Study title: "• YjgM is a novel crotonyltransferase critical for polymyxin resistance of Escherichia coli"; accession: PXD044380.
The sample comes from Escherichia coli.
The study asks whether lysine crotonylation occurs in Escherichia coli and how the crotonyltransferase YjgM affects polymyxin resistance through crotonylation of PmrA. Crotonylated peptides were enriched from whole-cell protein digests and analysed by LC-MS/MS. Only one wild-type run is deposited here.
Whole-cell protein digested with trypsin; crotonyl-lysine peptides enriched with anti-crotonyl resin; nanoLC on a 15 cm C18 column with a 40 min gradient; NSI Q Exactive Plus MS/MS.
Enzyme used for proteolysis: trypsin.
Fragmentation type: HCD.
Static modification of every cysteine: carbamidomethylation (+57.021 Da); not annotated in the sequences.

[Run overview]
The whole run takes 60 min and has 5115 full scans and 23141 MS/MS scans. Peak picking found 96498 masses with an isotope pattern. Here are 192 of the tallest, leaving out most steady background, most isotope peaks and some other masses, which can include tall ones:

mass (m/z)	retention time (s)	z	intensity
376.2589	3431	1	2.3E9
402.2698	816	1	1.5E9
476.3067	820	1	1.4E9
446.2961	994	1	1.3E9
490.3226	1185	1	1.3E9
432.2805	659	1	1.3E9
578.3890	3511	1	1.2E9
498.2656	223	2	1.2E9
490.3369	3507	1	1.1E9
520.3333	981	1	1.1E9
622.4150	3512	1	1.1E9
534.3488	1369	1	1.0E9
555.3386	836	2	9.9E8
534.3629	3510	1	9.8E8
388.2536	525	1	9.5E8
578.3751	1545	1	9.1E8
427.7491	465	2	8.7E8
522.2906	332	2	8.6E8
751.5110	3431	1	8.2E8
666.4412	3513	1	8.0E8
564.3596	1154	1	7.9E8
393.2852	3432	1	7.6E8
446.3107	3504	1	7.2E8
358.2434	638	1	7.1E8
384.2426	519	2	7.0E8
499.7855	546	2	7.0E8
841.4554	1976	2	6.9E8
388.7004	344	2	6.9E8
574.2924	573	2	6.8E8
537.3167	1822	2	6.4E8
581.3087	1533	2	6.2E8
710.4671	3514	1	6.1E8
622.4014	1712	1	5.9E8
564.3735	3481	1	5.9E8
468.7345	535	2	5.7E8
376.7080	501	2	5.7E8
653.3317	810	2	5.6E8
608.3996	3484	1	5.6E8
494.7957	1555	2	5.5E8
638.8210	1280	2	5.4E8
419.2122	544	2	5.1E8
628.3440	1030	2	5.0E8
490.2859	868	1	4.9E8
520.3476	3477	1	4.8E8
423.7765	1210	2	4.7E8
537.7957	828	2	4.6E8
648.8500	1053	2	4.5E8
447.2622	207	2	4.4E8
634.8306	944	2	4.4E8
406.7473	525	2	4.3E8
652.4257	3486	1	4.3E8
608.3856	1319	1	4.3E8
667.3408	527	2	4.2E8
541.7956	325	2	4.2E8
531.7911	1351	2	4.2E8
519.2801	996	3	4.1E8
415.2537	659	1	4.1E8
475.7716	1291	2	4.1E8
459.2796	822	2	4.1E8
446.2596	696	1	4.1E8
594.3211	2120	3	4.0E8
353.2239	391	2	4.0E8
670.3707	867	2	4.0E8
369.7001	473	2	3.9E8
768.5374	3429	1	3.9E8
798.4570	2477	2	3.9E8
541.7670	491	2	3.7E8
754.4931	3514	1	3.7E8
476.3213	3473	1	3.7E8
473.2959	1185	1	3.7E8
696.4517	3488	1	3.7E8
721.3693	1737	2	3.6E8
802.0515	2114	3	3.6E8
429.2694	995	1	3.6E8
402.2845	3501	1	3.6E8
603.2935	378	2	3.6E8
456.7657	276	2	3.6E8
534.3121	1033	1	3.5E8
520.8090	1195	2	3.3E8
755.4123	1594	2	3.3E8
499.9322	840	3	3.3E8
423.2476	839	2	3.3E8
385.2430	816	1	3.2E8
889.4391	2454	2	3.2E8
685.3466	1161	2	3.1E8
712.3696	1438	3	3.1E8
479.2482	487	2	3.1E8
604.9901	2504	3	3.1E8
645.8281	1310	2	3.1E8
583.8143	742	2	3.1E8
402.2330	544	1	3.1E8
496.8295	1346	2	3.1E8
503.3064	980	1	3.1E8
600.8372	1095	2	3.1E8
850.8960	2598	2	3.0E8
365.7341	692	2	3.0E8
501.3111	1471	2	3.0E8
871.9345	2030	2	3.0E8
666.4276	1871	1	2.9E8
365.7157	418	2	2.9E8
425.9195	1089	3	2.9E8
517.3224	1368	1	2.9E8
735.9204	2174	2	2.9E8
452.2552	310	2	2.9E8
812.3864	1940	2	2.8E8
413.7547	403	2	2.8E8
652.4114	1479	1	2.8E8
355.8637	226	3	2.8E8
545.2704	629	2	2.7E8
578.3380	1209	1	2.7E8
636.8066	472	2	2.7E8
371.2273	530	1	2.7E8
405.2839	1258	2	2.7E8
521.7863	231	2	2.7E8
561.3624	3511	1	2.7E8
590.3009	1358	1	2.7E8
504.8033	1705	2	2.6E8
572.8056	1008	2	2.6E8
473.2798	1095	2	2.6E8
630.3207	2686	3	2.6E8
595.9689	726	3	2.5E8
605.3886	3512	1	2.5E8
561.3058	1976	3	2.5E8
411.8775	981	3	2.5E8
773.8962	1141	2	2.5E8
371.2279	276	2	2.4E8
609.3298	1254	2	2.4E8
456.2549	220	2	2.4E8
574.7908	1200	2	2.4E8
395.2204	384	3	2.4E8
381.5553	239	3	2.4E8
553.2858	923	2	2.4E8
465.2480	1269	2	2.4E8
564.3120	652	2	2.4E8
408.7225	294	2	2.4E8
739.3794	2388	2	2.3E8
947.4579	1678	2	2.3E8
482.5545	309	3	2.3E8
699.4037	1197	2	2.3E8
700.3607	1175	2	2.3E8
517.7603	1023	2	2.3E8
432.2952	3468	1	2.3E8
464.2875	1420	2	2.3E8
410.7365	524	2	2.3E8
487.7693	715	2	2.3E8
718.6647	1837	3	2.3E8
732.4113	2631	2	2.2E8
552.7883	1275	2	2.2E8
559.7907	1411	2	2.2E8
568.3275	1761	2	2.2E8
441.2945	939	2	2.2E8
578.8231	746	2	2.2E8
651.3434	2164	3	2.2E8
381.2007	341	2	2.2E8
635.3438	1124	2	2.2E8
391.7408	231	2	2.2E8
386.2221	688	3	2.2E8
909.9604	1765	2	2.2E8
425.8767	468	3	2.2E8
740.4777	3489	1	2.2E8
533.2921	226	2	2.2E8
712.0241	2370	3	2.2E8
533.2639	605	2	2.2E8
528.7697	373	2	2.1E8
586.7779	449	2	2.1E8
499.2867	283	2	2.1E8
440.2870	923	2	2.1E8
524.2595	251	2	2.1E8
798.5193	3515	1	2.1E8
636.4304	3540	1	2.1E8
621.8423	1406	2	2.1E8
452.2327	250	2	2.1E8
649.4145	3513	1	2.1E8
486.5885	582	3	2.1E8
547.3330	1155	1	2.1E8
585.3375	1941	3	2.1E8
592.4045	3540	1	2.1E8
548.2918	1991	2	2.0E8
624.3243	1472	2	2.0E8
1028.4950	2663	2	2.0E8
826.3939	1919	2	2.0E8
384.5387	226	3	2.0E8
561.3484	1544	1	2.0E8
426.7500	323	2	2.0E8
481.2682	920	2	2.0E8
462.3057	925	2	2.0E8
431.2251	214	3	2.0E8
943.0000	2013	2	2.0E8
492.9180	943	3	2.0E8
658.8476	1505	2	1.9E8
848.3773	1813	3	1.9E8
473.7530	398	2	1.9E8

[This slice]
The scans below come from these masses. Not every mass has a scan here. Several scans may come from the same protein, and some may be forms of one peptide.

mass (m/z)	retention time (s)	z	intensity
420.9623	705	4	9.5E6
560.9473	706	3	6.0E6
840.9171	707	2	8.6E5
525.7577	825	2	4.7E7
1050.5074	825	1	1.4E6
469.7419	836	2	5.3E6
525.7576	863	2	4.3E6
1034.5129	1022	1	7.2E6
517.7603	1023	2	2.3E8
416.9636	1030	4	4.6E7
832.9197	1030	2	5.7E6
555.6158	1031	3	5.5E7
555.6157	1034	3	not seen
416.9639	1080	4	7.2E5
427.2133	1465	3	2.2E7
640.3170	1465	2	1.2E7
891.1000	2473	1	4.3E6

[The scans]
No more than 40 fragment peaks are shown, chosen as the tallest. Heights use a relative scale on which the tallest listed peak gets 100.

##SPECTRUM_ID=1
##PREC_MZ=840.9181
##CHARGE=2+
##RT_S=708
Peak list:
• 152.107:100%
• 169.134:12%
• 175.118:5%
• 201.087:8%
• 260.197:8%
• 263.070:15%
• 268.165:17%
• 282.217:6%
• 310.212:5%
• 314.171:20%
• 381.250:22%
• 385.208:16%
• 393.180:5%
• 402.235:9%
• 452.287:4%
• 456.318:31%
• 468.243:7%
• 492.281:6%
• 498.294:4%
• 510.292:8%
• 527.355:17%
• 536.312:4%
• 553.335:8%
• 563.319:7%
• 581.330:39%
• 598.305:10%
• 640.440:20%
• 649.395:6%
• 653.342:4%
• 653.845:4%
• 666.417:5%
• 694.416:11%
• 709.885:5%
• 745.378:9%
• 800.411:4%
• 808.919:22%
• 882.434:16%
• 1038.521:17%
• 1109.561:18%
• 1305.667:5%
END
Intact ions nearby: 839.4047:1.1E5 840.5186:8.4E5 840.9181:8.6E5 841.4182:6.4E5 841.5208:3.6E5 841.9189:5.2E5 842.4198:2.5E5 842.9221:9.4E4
Rank 1: DM[Oxidation]LK[Crotonyl]AGVHFGHQTR, probability 99%
Source protein: Small ribosomal subunit protein uS2 (rpsB, P0A7V2)
Labelled peaks: y1 +R at 175.118, y5 at 598.305, y6 +F at 745.378, y7 +H at 882.434, y9 +GV at 1038.521, y10 +A at 1109.561, y11 +K[Crotonyl] at 1305.667, y11(2+) at 653.342, y12(2+) +L at 709.885, b2 +DM[Oxidation] at 263.070, p-CH4SO(2+) at 808.919, y11(2+) isotope at 653.845

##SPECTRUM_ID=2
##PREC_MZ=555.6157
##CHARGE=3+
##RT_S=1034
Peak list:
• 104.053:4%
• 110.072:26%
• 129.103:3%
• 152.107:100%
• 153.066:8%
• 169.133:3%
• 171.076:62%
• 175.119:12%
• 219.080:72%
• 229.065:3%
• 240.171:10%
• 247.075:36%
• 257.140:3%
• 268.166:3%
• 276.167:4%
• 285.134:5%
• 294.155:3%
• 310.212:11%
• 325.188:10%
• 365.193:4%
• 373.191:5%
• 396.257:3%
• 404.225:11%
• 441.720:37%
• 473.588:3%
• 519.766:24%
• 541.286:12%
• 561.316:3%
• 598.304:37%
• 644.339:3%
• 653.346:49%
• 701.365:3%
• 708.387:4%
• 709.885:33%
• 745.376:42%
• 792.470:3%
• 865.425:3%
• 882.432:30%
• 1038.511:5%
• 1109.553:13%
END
Relative to scan 1, the neutral mass is about 16.00 Da lighter. Shared peaks include scan 1's y1, y5, y6, y7, y10, y11(2+) and y12(2+). Moved by the same mass: that scan's b2 to 247.075.
Rank 1: DMLK[Crotonyl]AGVHFGHQTR, probability 99%
Source protein: Small ribosomal subunit protein uS2 (rpsB, P0A7V2)
Labelled peaks: y1 +R at 175.119, y2 +T at 276.167, y3 +Q at 404.225, y4 +H at 541.286, y5 +G at 598.304, y6 +F at 745.376, y6(2+) at 373.191, y7 +H at 882.432, y7(2+) at 441.720, y9(2+) +GV at 519.766, y10 +A at 1109.553, y11(2+) +K[Crotonyl] at 653.346, y12(2+) +L at 709.885, b2 +DM at 247.075, y11-H2O(2+) at 644.339, b2-H2O at 229.065, a2 at 219.080, int. K[Crotonyl]A-CO at 240.171, int. HF-CO at 257.140, int. K[Crotonyl]A at 268.166, int. HF at 285.134, int. GVH at 294.155, int. LK[Crotonyl] at 310.212, int. K[Crotonyl]AG at 325.188, int. AGVH at 365.193, imm(M) at 104.053, imm(H) at 110.072

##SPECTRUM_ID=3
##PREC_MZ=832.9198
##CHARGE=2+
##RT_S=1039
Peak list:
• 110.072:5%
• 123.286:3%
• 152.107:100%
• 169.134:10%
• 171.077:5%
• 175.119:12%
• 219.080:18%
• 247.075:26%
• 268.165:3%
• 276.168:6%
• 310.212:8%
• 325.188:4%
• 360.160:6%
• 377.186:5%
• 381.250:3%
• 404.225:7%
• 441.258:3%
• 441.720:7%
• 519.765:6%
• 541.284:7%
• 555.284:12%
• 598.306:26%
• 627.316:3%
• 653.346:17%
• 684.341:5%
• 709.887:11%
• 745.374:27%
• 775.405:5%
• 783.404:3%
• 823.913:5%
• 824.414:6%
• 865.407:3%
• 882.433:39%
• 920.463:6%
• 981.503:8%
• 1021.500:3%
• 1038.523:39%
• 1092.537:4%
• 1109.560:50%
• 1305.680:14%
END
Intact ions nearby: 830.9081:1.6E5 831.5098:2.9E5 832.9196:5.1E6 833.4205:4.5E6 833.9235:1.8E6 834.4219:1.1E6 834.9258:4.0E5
Same neutral mass as scan 2, at another charge and at about the same time. The peaks in common include that scan's y5, y6, y7, y7(2+), y9(2+), y10, y11(2+) and y12(2+).
Rank 1: DMLK[Crotonyl]AGVHFGHQTR, probability 99%
Source protein: Small ribosomal subunit protein uS2 (rpsB, P0A7V2)
Labelled peaks: y1 +R at 175.119, y2 +T at 276.168, y3 +Q at 404.225, y4 +H at 541.284, y5 +G at 598.306, y6 +F at 745.374, y7 +H at 882.433, y7(2+) at 441.720, y8 +V at 981.503, y9 +G at 1038.523, y9(2+) at 519.765, y10 +A at 1109.560, y10(2+) at 555.284, y11 +K[Crotonyl] at 1305.680, y11(2+) at 653.346, y12(2+) +L at 709.887, y13(2+) +M at 775.405, b2 +DM at 247.075, b3 +L at 360.160, b5 +K[Crotonyl]A at 627.316, b6 +G at 684.341, b7 +V at 783.404, b8 +H at 920.463, y7-NH3 at 865.407, y9-NH3 at 1021.500, y10-NH3 at 1092.537, a2 at 219.080, p-H2O(2+) at 823.913, p-NH3(2+) at 824.414, int. K[Crotonyl]A at 268.165, int. LK[Crotonyl] at 310.212, int. K[Crotonyl]AG at 325.188, int. LK[Crotonyl]A at 381.250, imm(H) at 110.072

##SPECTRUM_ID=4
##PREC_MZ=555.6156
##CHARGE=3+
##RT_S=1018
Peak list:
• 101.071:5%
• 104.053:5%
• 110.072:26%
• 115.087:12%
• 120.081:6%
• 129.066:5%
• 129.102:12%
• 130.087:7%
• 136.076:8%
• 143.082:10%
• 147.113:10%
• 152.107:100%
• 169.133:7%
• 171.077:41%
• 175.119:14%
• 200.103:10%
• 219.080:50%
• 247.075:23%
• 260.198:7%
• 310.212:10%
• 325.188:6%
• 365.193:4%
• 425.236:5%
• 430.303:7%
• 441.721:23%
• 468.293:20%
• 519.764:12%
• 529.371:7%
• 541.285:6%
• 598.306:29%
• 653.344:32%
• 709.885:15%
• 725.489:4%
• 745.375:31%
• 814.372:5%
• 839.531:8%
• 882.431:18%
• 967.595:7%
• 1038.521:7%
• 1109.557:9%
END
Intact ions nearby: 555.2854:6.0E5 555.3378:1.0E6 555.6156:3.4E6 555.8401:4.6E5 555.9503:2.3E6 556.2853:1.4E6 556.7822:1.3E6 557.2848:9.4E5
The same neutral mass as scan 3, at another charge and at about the same time. Shared peaks include that scan's y6, y7, y7(2+), y9, y9(2+), y10, y11(2+) and y12(2+).
Rank 1: DMLK[Crotonyl]AGVHFGHQTR, probability 99%
Source protein: Small ribosomal subunit protein uS2 (rpsB, P0A7V2)
Labelled peaks: y1 +R at 175.119, y4 +HQT at 541.285, y5 +G at 598.306, y6 +F at 745.375, y7 +H at 882.431, y7(2+) at 441.721, y9 +GV at 1038.521, y9(2+) at 519.764, y10 +A at 1109.557, y11(2+) +K[Crotonyl] at 653.344, y12(2+) +L at 709.885, b2 +DM at 247.075, a2 at 219.080, int. AG at 129.066, int. LK[Crotonyl] at 310.212, int. K[Crotonyl]AG at 325.188, int. AGVH at 365.193, imm(Q) at 101.071, imm(M) at 104.053, imm(H) at 110.072, imm(F) at 120.081

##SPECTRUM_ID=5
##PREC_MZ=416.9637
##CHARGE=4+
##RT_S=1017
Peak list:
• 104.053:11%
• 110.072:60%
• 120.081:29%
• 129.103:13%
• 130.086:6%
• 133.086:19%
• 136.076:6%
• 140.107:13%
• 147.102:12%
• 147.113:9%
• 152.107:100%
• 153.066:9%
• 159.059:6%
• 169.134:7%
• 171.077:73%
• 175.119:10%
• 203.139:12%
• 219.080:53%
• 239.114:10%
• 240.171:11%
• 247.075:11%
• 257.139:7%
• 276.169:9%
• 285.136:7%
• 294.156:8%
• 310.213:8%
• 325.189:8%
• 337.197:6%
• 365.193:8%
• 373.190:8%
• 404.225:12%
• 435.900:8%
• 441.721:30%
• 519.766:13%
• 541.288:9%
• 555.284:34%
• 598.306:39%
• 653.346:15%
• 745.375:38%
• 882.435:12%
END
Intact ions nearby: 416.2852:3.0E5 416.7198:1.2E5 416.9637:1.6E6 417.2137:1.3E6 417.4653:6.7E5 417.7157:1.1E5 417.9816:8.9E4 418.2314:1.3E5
Same neutral mass as scan 2, in a different charge state and at about the same time. Recurring here: scan 2's y4, y5, y6, y6(2+), y7, y7(2+), y9(2+) and y11(2+).
Rank 1: DMLK[Crotonyl]AGVHFGHQTR, probability 99%
Source protein: Small ribosomal subunit protein uS2 (rpsB, P0A7V2)
Labelled peaks: y1 +R at 175.119, y2 +T at 276.169, y3 +Q at 404.225, y4 +H at 541.288, y5 +G at 598.306, y6 +F at 745.375, y6(2+) at 373.190, y7 +H at 882.435, y7(2+) at 441.721, y9(2+) +GV at 519.766, y10(2+) +A at 555.284, y11(2+) +K[Crotonyl] at 653.346, y11(3+) at 435.900, b2 +DM at 247.075, a2 at 219.080, int. HF-CO at 257.139, int. HF at 285.136, int. GVH at 294.156, int. LK[Crotonyl] at 310.213, int. K[Crotonyl]AG at 325.189, int. AGVH at 365.193, imm(M) at 104.053, imm(H) at 110.072, imm(F) at 120.081

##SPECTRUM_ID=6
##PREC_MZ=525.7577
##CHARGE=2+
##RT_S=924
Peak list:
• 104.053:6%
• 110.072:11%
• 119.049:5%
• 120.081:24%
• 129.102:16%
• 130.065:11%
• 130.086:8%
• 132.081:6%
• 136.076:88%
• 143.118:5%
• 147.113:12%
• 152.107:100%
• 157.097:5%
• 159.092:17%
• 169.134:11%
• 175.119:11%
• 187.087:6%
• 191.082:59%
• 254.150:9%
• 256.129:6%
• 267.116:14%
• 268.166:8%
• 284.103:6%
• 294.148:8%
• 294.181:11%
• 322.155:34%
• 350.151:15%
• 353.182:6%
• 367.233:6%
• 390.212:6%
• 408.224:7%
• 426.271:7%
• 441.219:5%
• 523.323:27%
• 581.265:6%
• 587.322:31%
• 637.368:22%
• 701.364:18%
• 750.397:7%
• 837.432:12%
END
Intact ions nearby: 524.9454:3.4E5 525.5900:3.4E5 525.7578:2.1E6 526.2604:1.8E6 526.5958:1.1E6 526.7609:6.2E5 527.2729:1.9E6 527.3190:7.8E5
Rank 1: YWNPK[Crotonyl]M[Oxidation]K, probability 90%
Source protein: Small ribosomal subunit protein uS2 (rpsB, P0A7V2)
Labelled peaks: y1 +K at 147.113, y2 +M[Oxidation] at 294.148, y4 +PK[Crotonyl] at 587.322, y5 +N at 701.364, b2 +YW at 350.151, y1-H2O at 129.102, y1-NH3 at 130.086, y3-CH4SO at 426.271, y4-CH4SO at 523.323, y5-CH4SO at 637.368, a2 at 322.155, int. NPK[Crotonyl] at 408.224, int. PK[Crotonyl]M[Oxidation] at 441.219, imm(M) at 104.053, imm(Y) at 136.076, imm(W) at 159.092

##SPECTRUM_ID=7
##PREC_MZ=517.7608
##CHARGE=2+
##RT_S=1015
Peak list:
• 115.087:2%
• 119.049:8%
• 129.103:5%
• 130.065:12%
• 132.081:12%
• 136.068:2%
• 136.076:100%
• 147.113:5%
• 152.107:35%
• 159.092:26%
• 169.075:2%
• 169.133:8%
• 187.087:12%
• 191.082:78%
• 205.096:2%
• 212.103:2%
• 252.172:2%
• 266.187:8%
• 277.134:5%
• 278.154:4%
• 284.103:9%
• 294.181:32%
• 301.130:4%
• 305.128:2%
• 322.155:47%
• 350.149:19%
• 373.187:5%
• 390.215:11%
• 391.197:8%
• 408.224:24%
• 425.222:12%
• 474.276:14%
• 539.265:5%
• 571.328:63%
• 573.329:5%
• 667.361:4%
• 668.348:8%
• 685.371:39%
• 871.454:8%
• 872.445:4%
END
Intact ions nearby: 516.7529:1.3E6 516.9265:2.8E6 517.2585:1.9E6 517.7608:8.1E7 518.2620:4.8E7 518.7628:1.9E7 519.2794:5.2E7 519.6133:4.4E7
Relative to scan 6, the neutral mass is about 15.99 Da lighter. The peaks in common include that scan's b2 and y1. Moved by the same mass: scan 6's y2 to 278.154, y4 to 571.328, y5 to 685.371.
Rank 1: YWNPK[Crotonyl]MK, probability 90%
Source protein: Small ribosomal subunit protein uS2 (rpsB, P0A7V2)
Labelled peaks: y1 +K at 147.113, y2 +M at 278.154, y3 +K[Crotonyl] at 474.276, y4 +P at 571.328, y5 +N at 685.371, y6 +W at 871.454, b2 +YW at 350.149, y1-H2O at 129.103, y5-NH3 at 668.348, a2 at 322.155, int. NP at 212.103, int. PK[Crotonyl]-CO at 266.187, int. PK[Crotonyl] at 294.181, int. WN at 301.130, int. NPK[Crotonyl] at 408.224, int. PK[Crotonyl]M at 425.222, int. NPK[Crotonyl]M at 539.265, imm(Y) at 136.076, imm(W) at 159.092

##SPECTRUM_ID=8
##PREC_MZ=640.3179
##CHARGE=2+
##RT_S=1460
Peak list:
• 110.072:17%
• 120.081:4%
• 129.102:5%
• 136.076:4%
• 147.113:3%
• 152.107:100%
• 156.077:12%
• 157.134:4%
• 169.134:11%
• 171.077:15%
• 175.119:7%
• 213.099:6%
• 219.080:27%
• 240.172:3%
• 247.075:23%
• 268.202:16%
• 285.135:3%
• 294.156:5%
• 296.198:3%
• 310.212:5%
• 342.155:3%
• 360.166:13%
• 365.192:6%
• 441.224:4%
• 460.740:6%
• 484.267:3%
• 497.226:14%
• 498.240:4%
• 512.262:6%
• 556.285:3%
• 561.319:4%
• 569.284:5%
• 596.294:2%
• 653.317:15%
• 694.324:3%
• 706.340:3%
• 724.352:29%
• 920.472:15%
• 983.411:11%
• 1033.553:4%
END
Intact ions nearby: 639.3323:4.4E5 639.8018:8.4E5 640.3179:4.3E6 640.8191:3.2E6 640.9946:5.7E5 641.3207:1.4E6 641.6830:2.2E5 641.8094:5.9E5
Relative to scan 4, this peptide measures about 385.20 Da lighter. The peaks in common include that scan's b2. Moved by the same mass: that scan's y4 to 156.077 (y1 here), y5 to 213.099 (y2 here), y7 to 497.226 (y4 here), y9 to 653.317 (y6 here), y10 to 724.352 (y7 here).
Rank 1: DMLK[Crotonyl]AGVHFGH, probability 90%
Source protein: Small ribosomal subunit protein uS2 (rpsB, P0A7V2)
Labelled peaks: y1 +H at 156.077, y2 +G at 213.099, y4 +HF at 497.226, y5 +V at 596.294, y6 +G at 653.317, y7 +A at 724.352, y9 +LK[Crotonyl] at 1033.553, b2 +DM at 247.075, b4 +LK[Crotonyl] at 556.285, b8 at 920.472, b8(2+) at 460.740, y3-H2O at 342.155, a2 at 219.080, int. HF at 285.135, int. GVH at 294.156, int. LK[Crotonyl] at 310.212, int. AGVH at 365.192, int. GVHF at 441.224, imm(H) at 110.072, imm(F) at 120.081

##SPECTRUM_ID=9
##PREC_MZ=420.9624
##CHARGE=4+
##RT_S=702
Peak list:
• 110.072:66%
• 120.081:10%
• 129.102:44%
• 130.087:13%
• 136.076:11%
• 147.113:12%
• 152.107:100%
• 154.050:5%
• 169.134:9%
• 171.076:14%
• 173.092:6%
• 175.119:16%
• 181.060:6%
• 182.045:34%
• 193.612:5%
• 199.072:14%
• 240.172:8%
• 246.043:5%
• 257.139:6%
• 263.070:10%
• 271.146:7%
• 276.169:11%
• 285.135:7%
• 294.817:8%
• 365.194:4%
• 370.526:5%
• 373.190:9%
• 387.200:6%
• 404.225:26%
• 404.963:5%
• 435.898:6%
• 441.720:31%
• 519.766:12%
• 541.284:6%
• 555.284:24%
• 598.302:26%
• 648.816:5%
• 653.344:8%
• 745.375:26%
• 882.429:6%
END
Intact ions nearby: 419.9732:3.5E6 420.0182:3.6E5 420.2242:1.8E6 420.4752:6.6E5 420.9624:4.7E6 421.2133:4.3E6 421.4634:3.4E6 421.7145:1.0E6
The same neutral mass as scan 1, in a different charge state and at about the same time. The peaks in common include scan 1's b2, y1, y5, y6, y7 and y11(2+).
Rank 1: DM[Oxidation]LK[Crotonyl]AGVHFGHQTR, probability 99%
Source protein: Small ribosomal subunit protein uS2 (rpsB, P0A7V2)
Labelled peaks: y1 +R at 175.119, y2 +T at 276.169, y3 +Q at 404.225, y4 +H at 541.284, y4(2+) at 271.146, y5 +G at 598.302, y6 +F at 745.375, y6(2+) at 373.190, y7 +H at 882.429, y7(2+) at 441.720, y7(3+) at 294.817, y9(2+) +GV at 519.766, y10(2+) +A at 555.284, y10(3+) at 370.526, y11(2+) +K[Crotonyl] at 653.344, y11(3+) at 435.898, b2 +DM[Oxidation] at 263.070, y3-NH3 at 387.200, y3-H2O(2+) at 193.612, b2-CH4SO at 199.072, p-CH4SO(4+) at 404.963, int. HF-CO at 257.139, int. HF at 285.135, int. AGVH at 365.194, imm(H) at 110.072, imm(F) at 120.081

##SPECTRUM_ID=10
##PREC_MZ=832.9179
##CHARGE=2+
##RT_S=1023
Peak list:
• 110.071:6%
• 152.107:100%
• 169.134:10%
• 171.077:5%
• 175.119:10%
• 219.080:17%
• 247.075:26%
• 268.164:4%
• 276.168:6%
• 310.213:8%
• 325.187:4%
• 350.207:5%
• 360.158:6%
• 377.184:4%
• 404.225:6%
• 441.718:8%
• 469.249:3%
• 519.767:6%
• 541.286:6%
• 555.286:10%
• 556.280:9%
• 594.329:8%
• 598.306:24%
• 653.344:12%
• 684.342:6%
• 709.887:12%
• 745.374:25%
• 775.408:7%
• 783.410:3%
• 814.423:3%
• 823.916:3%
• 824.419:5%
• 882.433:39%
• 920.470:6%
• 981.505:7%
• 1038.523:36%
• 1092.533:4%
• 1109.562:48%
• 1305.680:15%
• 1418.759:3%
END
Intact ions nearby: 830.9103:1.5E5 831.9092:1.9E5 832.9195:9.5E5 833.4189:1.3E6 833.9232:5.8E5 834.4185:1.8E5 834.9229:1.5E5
The same neutral mass as scan 4, in a different charge state and at about the same time. The peaks in common include scan 4's y6, y7, y7(2+), y9, y9(2+), y10, y11(2+) and y12(2+).
Rank 1: DMLK[Crotonyl]AGVHFGHQTR, probability 99%
Source protein: Small ribosomal subunit protein uS2 (rpsB, P0A7V2)
Labelled peaks: y1 +R at 175.119, y2 +T at 276.168, y3 +Q at 404.225, y4 +H at 541.286, y5 +G at 598.306, y6 +F at 745.374, y7 +H at 882.433, y7(2+) at 441.718, y8 +V at 981.505, y9 +G at 1038.523, y9(2+) at 519.767, y10 +A at 1109.562, y10(2+) at 555.286, y11 +K[Crotonyl] at 1305.680, y11(2+) at 653.344, y12 +L at 1418.759, y12(2+) at 709.887, y13(2+) +M at 775.408, b2 +DM at 247.075, b3 +L at 360.158, b4 +K[Crotonyl] at 556.280, b6 +AG at 684.342, b7 +V at 783.410, b8 +H at 920.470, y10-NH3 at 1092.533, a2 at 219.080, p-H2O(2+) at 823.916, int. K[Crotonyl]A at 268.164, int. LK[Crotonyl] at 310.213, int. K[Crotonyl]AG at 325.187, imm(H) at 110.071, p-H2O(2+) isotope at 824.419

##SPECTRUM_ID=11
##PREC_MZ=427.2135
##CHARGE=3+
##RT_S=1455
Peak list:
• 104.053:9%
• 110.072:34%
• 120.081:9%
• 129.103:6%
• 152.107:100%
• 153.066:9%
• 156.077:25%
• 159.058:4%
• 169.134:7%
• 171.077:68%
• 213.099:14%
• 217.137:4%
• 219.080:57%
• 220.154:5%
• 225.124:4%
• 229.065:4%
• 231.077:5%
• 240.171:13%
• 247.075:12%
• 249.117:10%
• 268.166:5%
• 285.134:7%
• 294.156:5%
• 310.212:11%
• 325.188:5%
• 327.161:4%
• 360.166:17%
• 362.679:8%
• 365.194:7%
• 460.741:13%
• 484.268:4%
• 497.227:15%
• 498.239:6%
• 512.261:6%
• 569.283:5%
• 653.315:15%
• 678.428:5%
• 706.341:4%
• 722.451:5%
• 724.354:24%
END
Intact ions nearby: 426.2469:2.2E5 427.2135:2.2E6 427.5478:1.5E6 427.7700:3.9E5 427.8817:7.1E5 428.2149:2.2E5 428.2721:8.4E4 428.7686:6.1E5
Same neutral mass as scan 8, at another charge and at about the same time. Shared peaks include that scan's b2, b8(2+), y1, y2, y4, y6 and y7.
Rank 1: DMLK[Crotonyl]AGVHFGH, probability 90%
Source protein: Small ribosomal subunit protein uS2 (rpsB, P0A7V2)
Labelled peaks: y1 +H at 156.077, y2 +G at 213.099, y4 +HF at 497.227, y4(2+) at 249.117, y6 +GV at 653.315, y6(2+) at 327.161, y7 +A at 724.354, y7(2+) at 362.679, b2 +DM at 247.075, b8(2+) at 460.741, b2-H2O at 229.065, a2 at 219.080, int. K[Crotonyl]A-CO at 240.171, int. K[Crotonyl]A at 268.166, int. HF at 285.134, int. GVH at 294.156, int. LK[Crotonyl] at 310.212, int. K[Crotonyl]AG at 325.188, int. AGVH at 365.194, imm(M) at 104.053, imm(H) at 110.072, imm(F) at 120.081

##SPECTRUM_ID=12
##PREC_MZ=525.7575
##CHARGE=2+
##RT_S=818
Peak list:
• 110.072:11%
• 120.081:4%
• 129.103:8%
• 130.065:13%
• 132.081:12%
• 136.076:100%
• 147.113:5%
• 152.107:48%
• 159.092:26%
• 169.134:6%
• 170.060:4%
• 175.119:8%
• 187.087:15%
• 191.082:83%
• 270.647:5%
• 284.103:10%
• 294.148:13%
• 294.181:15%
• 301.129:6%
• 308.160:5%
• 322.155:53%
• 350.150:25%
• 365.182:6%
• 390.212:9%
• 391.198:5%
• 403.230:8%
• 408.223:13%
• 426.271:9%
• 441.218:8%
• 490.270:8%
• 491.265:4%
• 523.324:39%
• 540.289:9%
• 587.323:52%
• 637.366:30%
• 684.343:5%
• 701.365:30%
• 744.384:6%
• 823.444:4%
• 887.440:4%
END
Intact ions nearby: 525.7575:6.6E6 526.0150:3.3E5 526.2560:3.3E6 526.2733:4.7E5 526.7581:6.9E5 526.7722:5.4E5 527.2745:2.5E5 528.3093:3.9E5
Same precursor as scan 6, but 2 min earlier. Shared peaks include that scan's b2, y1, y2, y4 and y5.
Rank 1: YWNPK[Crotonyl]M[Oxidation]K, probability 90%
Source protein: Small ribosomal subunit protein uS2 (rpsB, P0A7V2)
Labelled peaks: y1 +K at 147.113, y2 +M[Oxidation] at 294.148, y3 +K[Crotonyl] at 490.270, y4 +P at 587.323, y5 +N at 701.365, y6 +W at 887.440, b2 +YW at 350.150, y1-H2O at 129.103, y3-CH4SO at 426.271, y4-CH4SO at 523.324, y5-CH4SO at 637.366, y5-NH3 at 684.343, y6-CH4SO at 823.444, a2 at 322.155, int. PK[Crotonyl] at 294.181, int. WN at 301.129, int. NPK[Crotonyl] at 408.223, int. PK[Crotonyl]M[Oxidation] at 441.218, imm(Y) at 136.076, imm(W) at 159.092

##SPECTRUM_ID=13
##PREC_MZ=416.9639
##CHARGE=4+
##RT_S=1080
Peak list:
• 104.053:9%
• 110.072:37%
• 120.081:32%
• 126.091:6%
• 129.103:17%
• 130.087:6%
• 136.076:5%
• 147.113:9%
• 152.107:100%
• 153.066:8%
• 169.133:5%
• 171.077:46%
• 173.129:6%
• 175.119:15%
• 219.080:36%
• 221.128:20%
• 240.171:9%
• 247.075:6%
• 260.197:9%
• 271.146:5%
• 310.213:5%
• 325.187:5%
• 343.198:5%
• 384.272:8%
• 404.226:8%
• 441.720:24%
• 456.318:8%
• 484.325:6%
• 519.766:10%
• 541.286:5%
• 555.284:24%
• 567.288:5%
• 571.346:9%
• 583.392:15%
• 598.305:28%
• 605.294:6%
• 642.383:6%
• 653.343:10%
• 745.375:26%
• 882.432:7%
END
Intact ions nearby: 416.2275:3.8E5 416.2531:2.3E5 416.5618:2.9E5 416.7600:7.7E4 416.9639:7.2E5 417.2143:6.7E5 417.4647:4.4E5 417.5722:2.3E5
Same precursor as scan 5. Recurring here: scan 5's y4, y5, y6, y7, y7(2+), y9(2+), y10(2+) and y11(2+).
Rank 1: DMLK[Crotonyl]AGVHFGHQTR, probability 99%
Source protein: Small ribosomal subunit protein uS2 (rpsB, P0A7V2)
Labelled peaks: y1 +R at 175.119, y3 +QT at 404.226, y4 +H at 541.286, y4(2+) at 271.146, y5 +G at 598.305, y6 +F at 745.375, y7 +H at 882.432, y7(2+) at 441.720, y9(2+) +GV at 519.766, y10(2+) +A at 555.284, y11(2+) +K[Crotonyl] at 653.343, b2 +DM at 247.075, a2 at 219.080, int. LK[Crotonyl] at 310.213, int. K[Crotonyl]AG at 325.187, imm(M) at 104.053, imm(H) at 110.072, imm(F) at 120.081

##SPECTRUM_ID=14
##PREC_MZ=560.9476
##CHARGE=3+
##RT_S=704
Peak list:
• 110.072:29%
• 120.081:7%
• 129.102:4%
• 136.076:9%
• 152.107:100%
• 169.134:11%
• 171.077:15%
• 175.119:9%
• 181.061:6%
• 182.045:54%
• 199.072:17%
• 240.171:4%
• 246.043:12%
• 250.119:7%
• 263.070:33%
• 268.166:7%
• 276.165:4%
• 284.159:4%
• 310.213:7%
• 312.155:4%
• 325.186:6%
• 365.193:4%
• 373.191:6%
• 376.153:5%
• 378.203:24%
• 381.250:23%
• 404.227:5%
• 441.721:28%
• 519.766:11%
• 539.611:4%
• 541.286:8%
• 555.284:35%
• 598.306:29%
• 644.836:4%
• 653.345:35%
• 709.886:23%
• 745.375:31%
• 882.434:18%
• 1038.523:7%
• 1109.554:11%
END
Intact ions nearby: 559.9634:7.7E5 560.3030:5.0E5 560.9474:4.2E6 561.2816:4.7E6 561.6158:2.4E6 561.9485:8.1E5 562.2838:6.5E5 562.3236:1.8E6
The same neutral mass as scan 9, in a different charge state and at about the same time. Recurring here: scan 9's y5, y6, y6(2+), y7, y7(2+), y9(2+), y10(2+) and y11(2+).
Rank 1: DM[Oxidation]LK[Crotonyl]AGVHFGHQTR, probability 99%
Source protein: Small ribosomal subunit protein uS2 (rpsB, P0A7V2)
Labelled peaks: y1 +R at 175.119, y2 +T at 276.165, y3 +Q at 404.227, y4 +H at 541.286, y5 +G at 598.306, y6 +F at 745.375, y6(2+) at 373.191, y7 +H at 882.434, y7(2+) at 441.721, y9 +GV at 1038.523, y9(2+) at 519.766, y10 +A at 1109.554, y10(2+) at 555.284, y11(2+) +K[Crotonyl] at 653.345, y12(2+) +L at 709.886, b2 +DM[Oxidation] at 263.070, b3 +L at 376.153, y11-NH3(2+) at 644.836, b2-CH4SO at 199.072, b3-CH4SO at 312.155, p-CH4SO(3+) at 539.611, int. K[Crotonyl]A-CO at 240.171, int. K[Crotonyl]A at 268.166, int. LK[Crotonyl] at 310.213, int. K[Crotonyl]AG at 325.186, int. AGVH at 365.193, int. LK[Crotonyl]A at 381.250, imm(H) at 110.072, imm(F) at 120.081

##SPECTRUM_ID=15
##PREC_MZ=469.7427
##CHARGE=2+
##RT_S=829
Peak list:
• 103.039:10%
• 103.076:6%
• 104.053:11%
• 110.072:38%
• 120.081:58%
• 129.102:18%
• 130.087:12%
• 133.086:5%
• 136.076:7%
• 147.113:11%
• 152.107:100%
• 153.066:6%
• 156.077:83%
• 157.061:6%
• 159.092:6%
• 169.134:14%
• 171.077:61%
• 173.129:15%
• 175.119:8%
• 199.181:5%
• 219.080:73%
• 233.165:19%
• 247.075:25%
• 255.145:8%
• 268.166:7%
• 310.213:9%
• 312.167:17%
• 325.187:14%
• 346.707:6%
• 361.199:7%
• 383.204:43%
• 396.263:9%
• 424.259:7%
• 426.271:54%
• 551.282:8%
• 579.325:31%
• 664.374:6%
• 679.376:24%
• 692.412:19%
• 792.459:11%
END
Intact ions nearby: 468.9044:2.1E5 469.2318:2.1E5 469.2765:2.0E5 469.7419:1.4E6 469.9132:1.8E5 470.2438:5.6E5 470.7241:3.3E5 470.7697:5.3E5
Relative to scan 11, this peptide measures about 341.15 Da lighter. Shared peaks include scan 11's b2 and y1. Moved by the same mass: that scan's y6 to 312.167 (y3 here), y7 to 383.204 (y4 here).
Rank 1: DMLK[Crotonyl]AGVH, probability 90%
Source protein: Small ribosomal subunit protein uS2 (rpsB, P0A7V2)
Labelled peaks: y1 +H at 156.077, y2 +V at 255.145, y3 +G at 312.167, y4 +A at 383.204, y5 +K[Crotonyl] at 579.325, y6 +L at 692.412, y6(2+) at 346.707, b2 +DM at 247.075, a2 at 219.080, int. K[Crotonyl]A at 268.166, int. LK[Crotonyl] at 310.213, int. K[Crotonyl]AG at 325.187, int. K[Crotonyl]AGV at 424.259, imm(M) at 104.053, imm(H) at 110.072

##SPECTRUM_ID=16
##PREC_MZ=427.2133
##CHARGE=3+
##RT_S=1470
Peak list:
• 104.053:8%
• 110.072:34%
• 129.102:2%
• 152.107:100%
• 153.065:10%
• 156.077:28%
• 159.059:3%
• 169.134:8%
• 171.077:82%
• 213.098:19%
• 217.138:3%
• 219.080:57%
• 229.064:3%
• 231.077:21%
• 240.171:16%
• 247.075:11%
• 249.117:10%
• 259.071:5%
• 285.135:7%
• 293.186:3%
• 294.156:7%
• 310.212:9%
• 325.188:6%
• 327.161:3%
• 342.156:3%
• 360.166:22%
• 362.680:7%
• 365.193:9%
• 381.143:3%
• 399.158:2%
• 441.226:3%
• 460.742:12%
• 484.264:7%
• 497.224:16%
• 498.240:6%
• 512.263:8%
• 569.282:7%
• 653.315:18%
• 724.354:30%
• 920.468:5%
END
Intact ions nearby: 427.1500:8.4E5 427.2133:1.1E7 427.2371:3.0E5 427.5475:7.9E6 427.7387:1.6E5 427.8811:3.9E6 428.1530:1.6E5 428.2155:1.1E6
Same precursor as scan 11 and at about the same time. The peaks in common include that scan's y1, y2, y4, y4(2+), y6, y6(2+), y7 and y7(2+).
Rank 1: DMLK[Crotonyl]AGVHFGH, probability 90%
Source protein: Small ribosomal subunit protein uS2 (rpsB, P0A7V2)
Labelled peaks: y1 +H at 156.077, y2 +G at 213.098, y3 +F at 360.166, y4 +H at 497.224, y4(2+) at 249.117, y6 +GV at 653.315, y6(2+) at 327.161, y7 +A at 724.354, y7(2+) at 362.680, b2 +DM at 247.075, b8 at 920.468, y3-H2O at 342.156, b2-H2O at 229.064, a2 at 219.080, int. HF at 285.135, int. GVH at 294.156, int. LK[Crotonyl] at 310.212, int. K[Crotonyl]AG at 325.188, int. AGVH at 365.193, int. GVHF at 441.226, imm(M) at 104.053, imm(H) at 110.072

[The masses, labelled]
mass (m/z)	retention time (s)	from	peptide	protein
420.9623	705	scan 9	DM[Oxidation]LK[Crotonyl]AGVHFGHQTR	rpsB
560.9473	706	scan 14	DM[Oxidation]LK[Crotonyl]AGVHFGHQTR	rpsB
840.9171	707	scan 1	DM[Oxidation]LK[Crotonyl]AGVHFGHQTR	rpsB
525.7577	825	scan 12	YWNPK[Crotonyl]M[Oxidation]K	rpsB
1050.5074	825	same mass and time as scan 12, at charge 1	YWNPK[Crotonyl]M[Oxidation]K	rpsB
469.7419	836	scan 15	DMLK[Crotonyl]AGVH	rpsB
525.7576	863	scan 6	YWNPK[Crotonyl]M[Oxidation]K	rpsB
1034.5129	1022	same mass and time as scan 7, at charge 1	YWNPK[Crotonyl]MK	rpsB
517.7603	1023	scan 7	YWNPK[Crotonyl]MK	rpsB
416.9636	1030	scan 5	DMLK[Crotonyl]AGVHFGHQTR	rpsB
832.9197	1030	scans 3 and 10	DMLK[Crotonyl]AGVHFGHQTR	rpsB
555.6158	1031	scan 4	DMLK[Crotonyl]AGVHFGHQTR	rpsB
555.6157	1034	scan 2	DMLK[Crotonyl]AGVHFGHQTR	rpsB
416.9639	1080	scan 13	DMLK[Crotonyl]AGVHFGHQTR	rpsB
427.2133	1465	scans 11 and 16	DMLK[Crotonyl]AGVHFGH	rpsB
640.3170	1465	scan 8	DMLK[Crotonyl]AGVHFGH	rpsB
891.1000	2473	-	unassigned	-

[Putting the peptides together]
- Scans 1, 2, 3, 4, 5, 6, 7, 8, 9, 10, 11, 12, 13, 14, 15 and 16: 4 peptides of Small ribosomal subunit protein uS2 (rpsB, P0A7V2). These scans cover residues 8-28 of its 241 residues.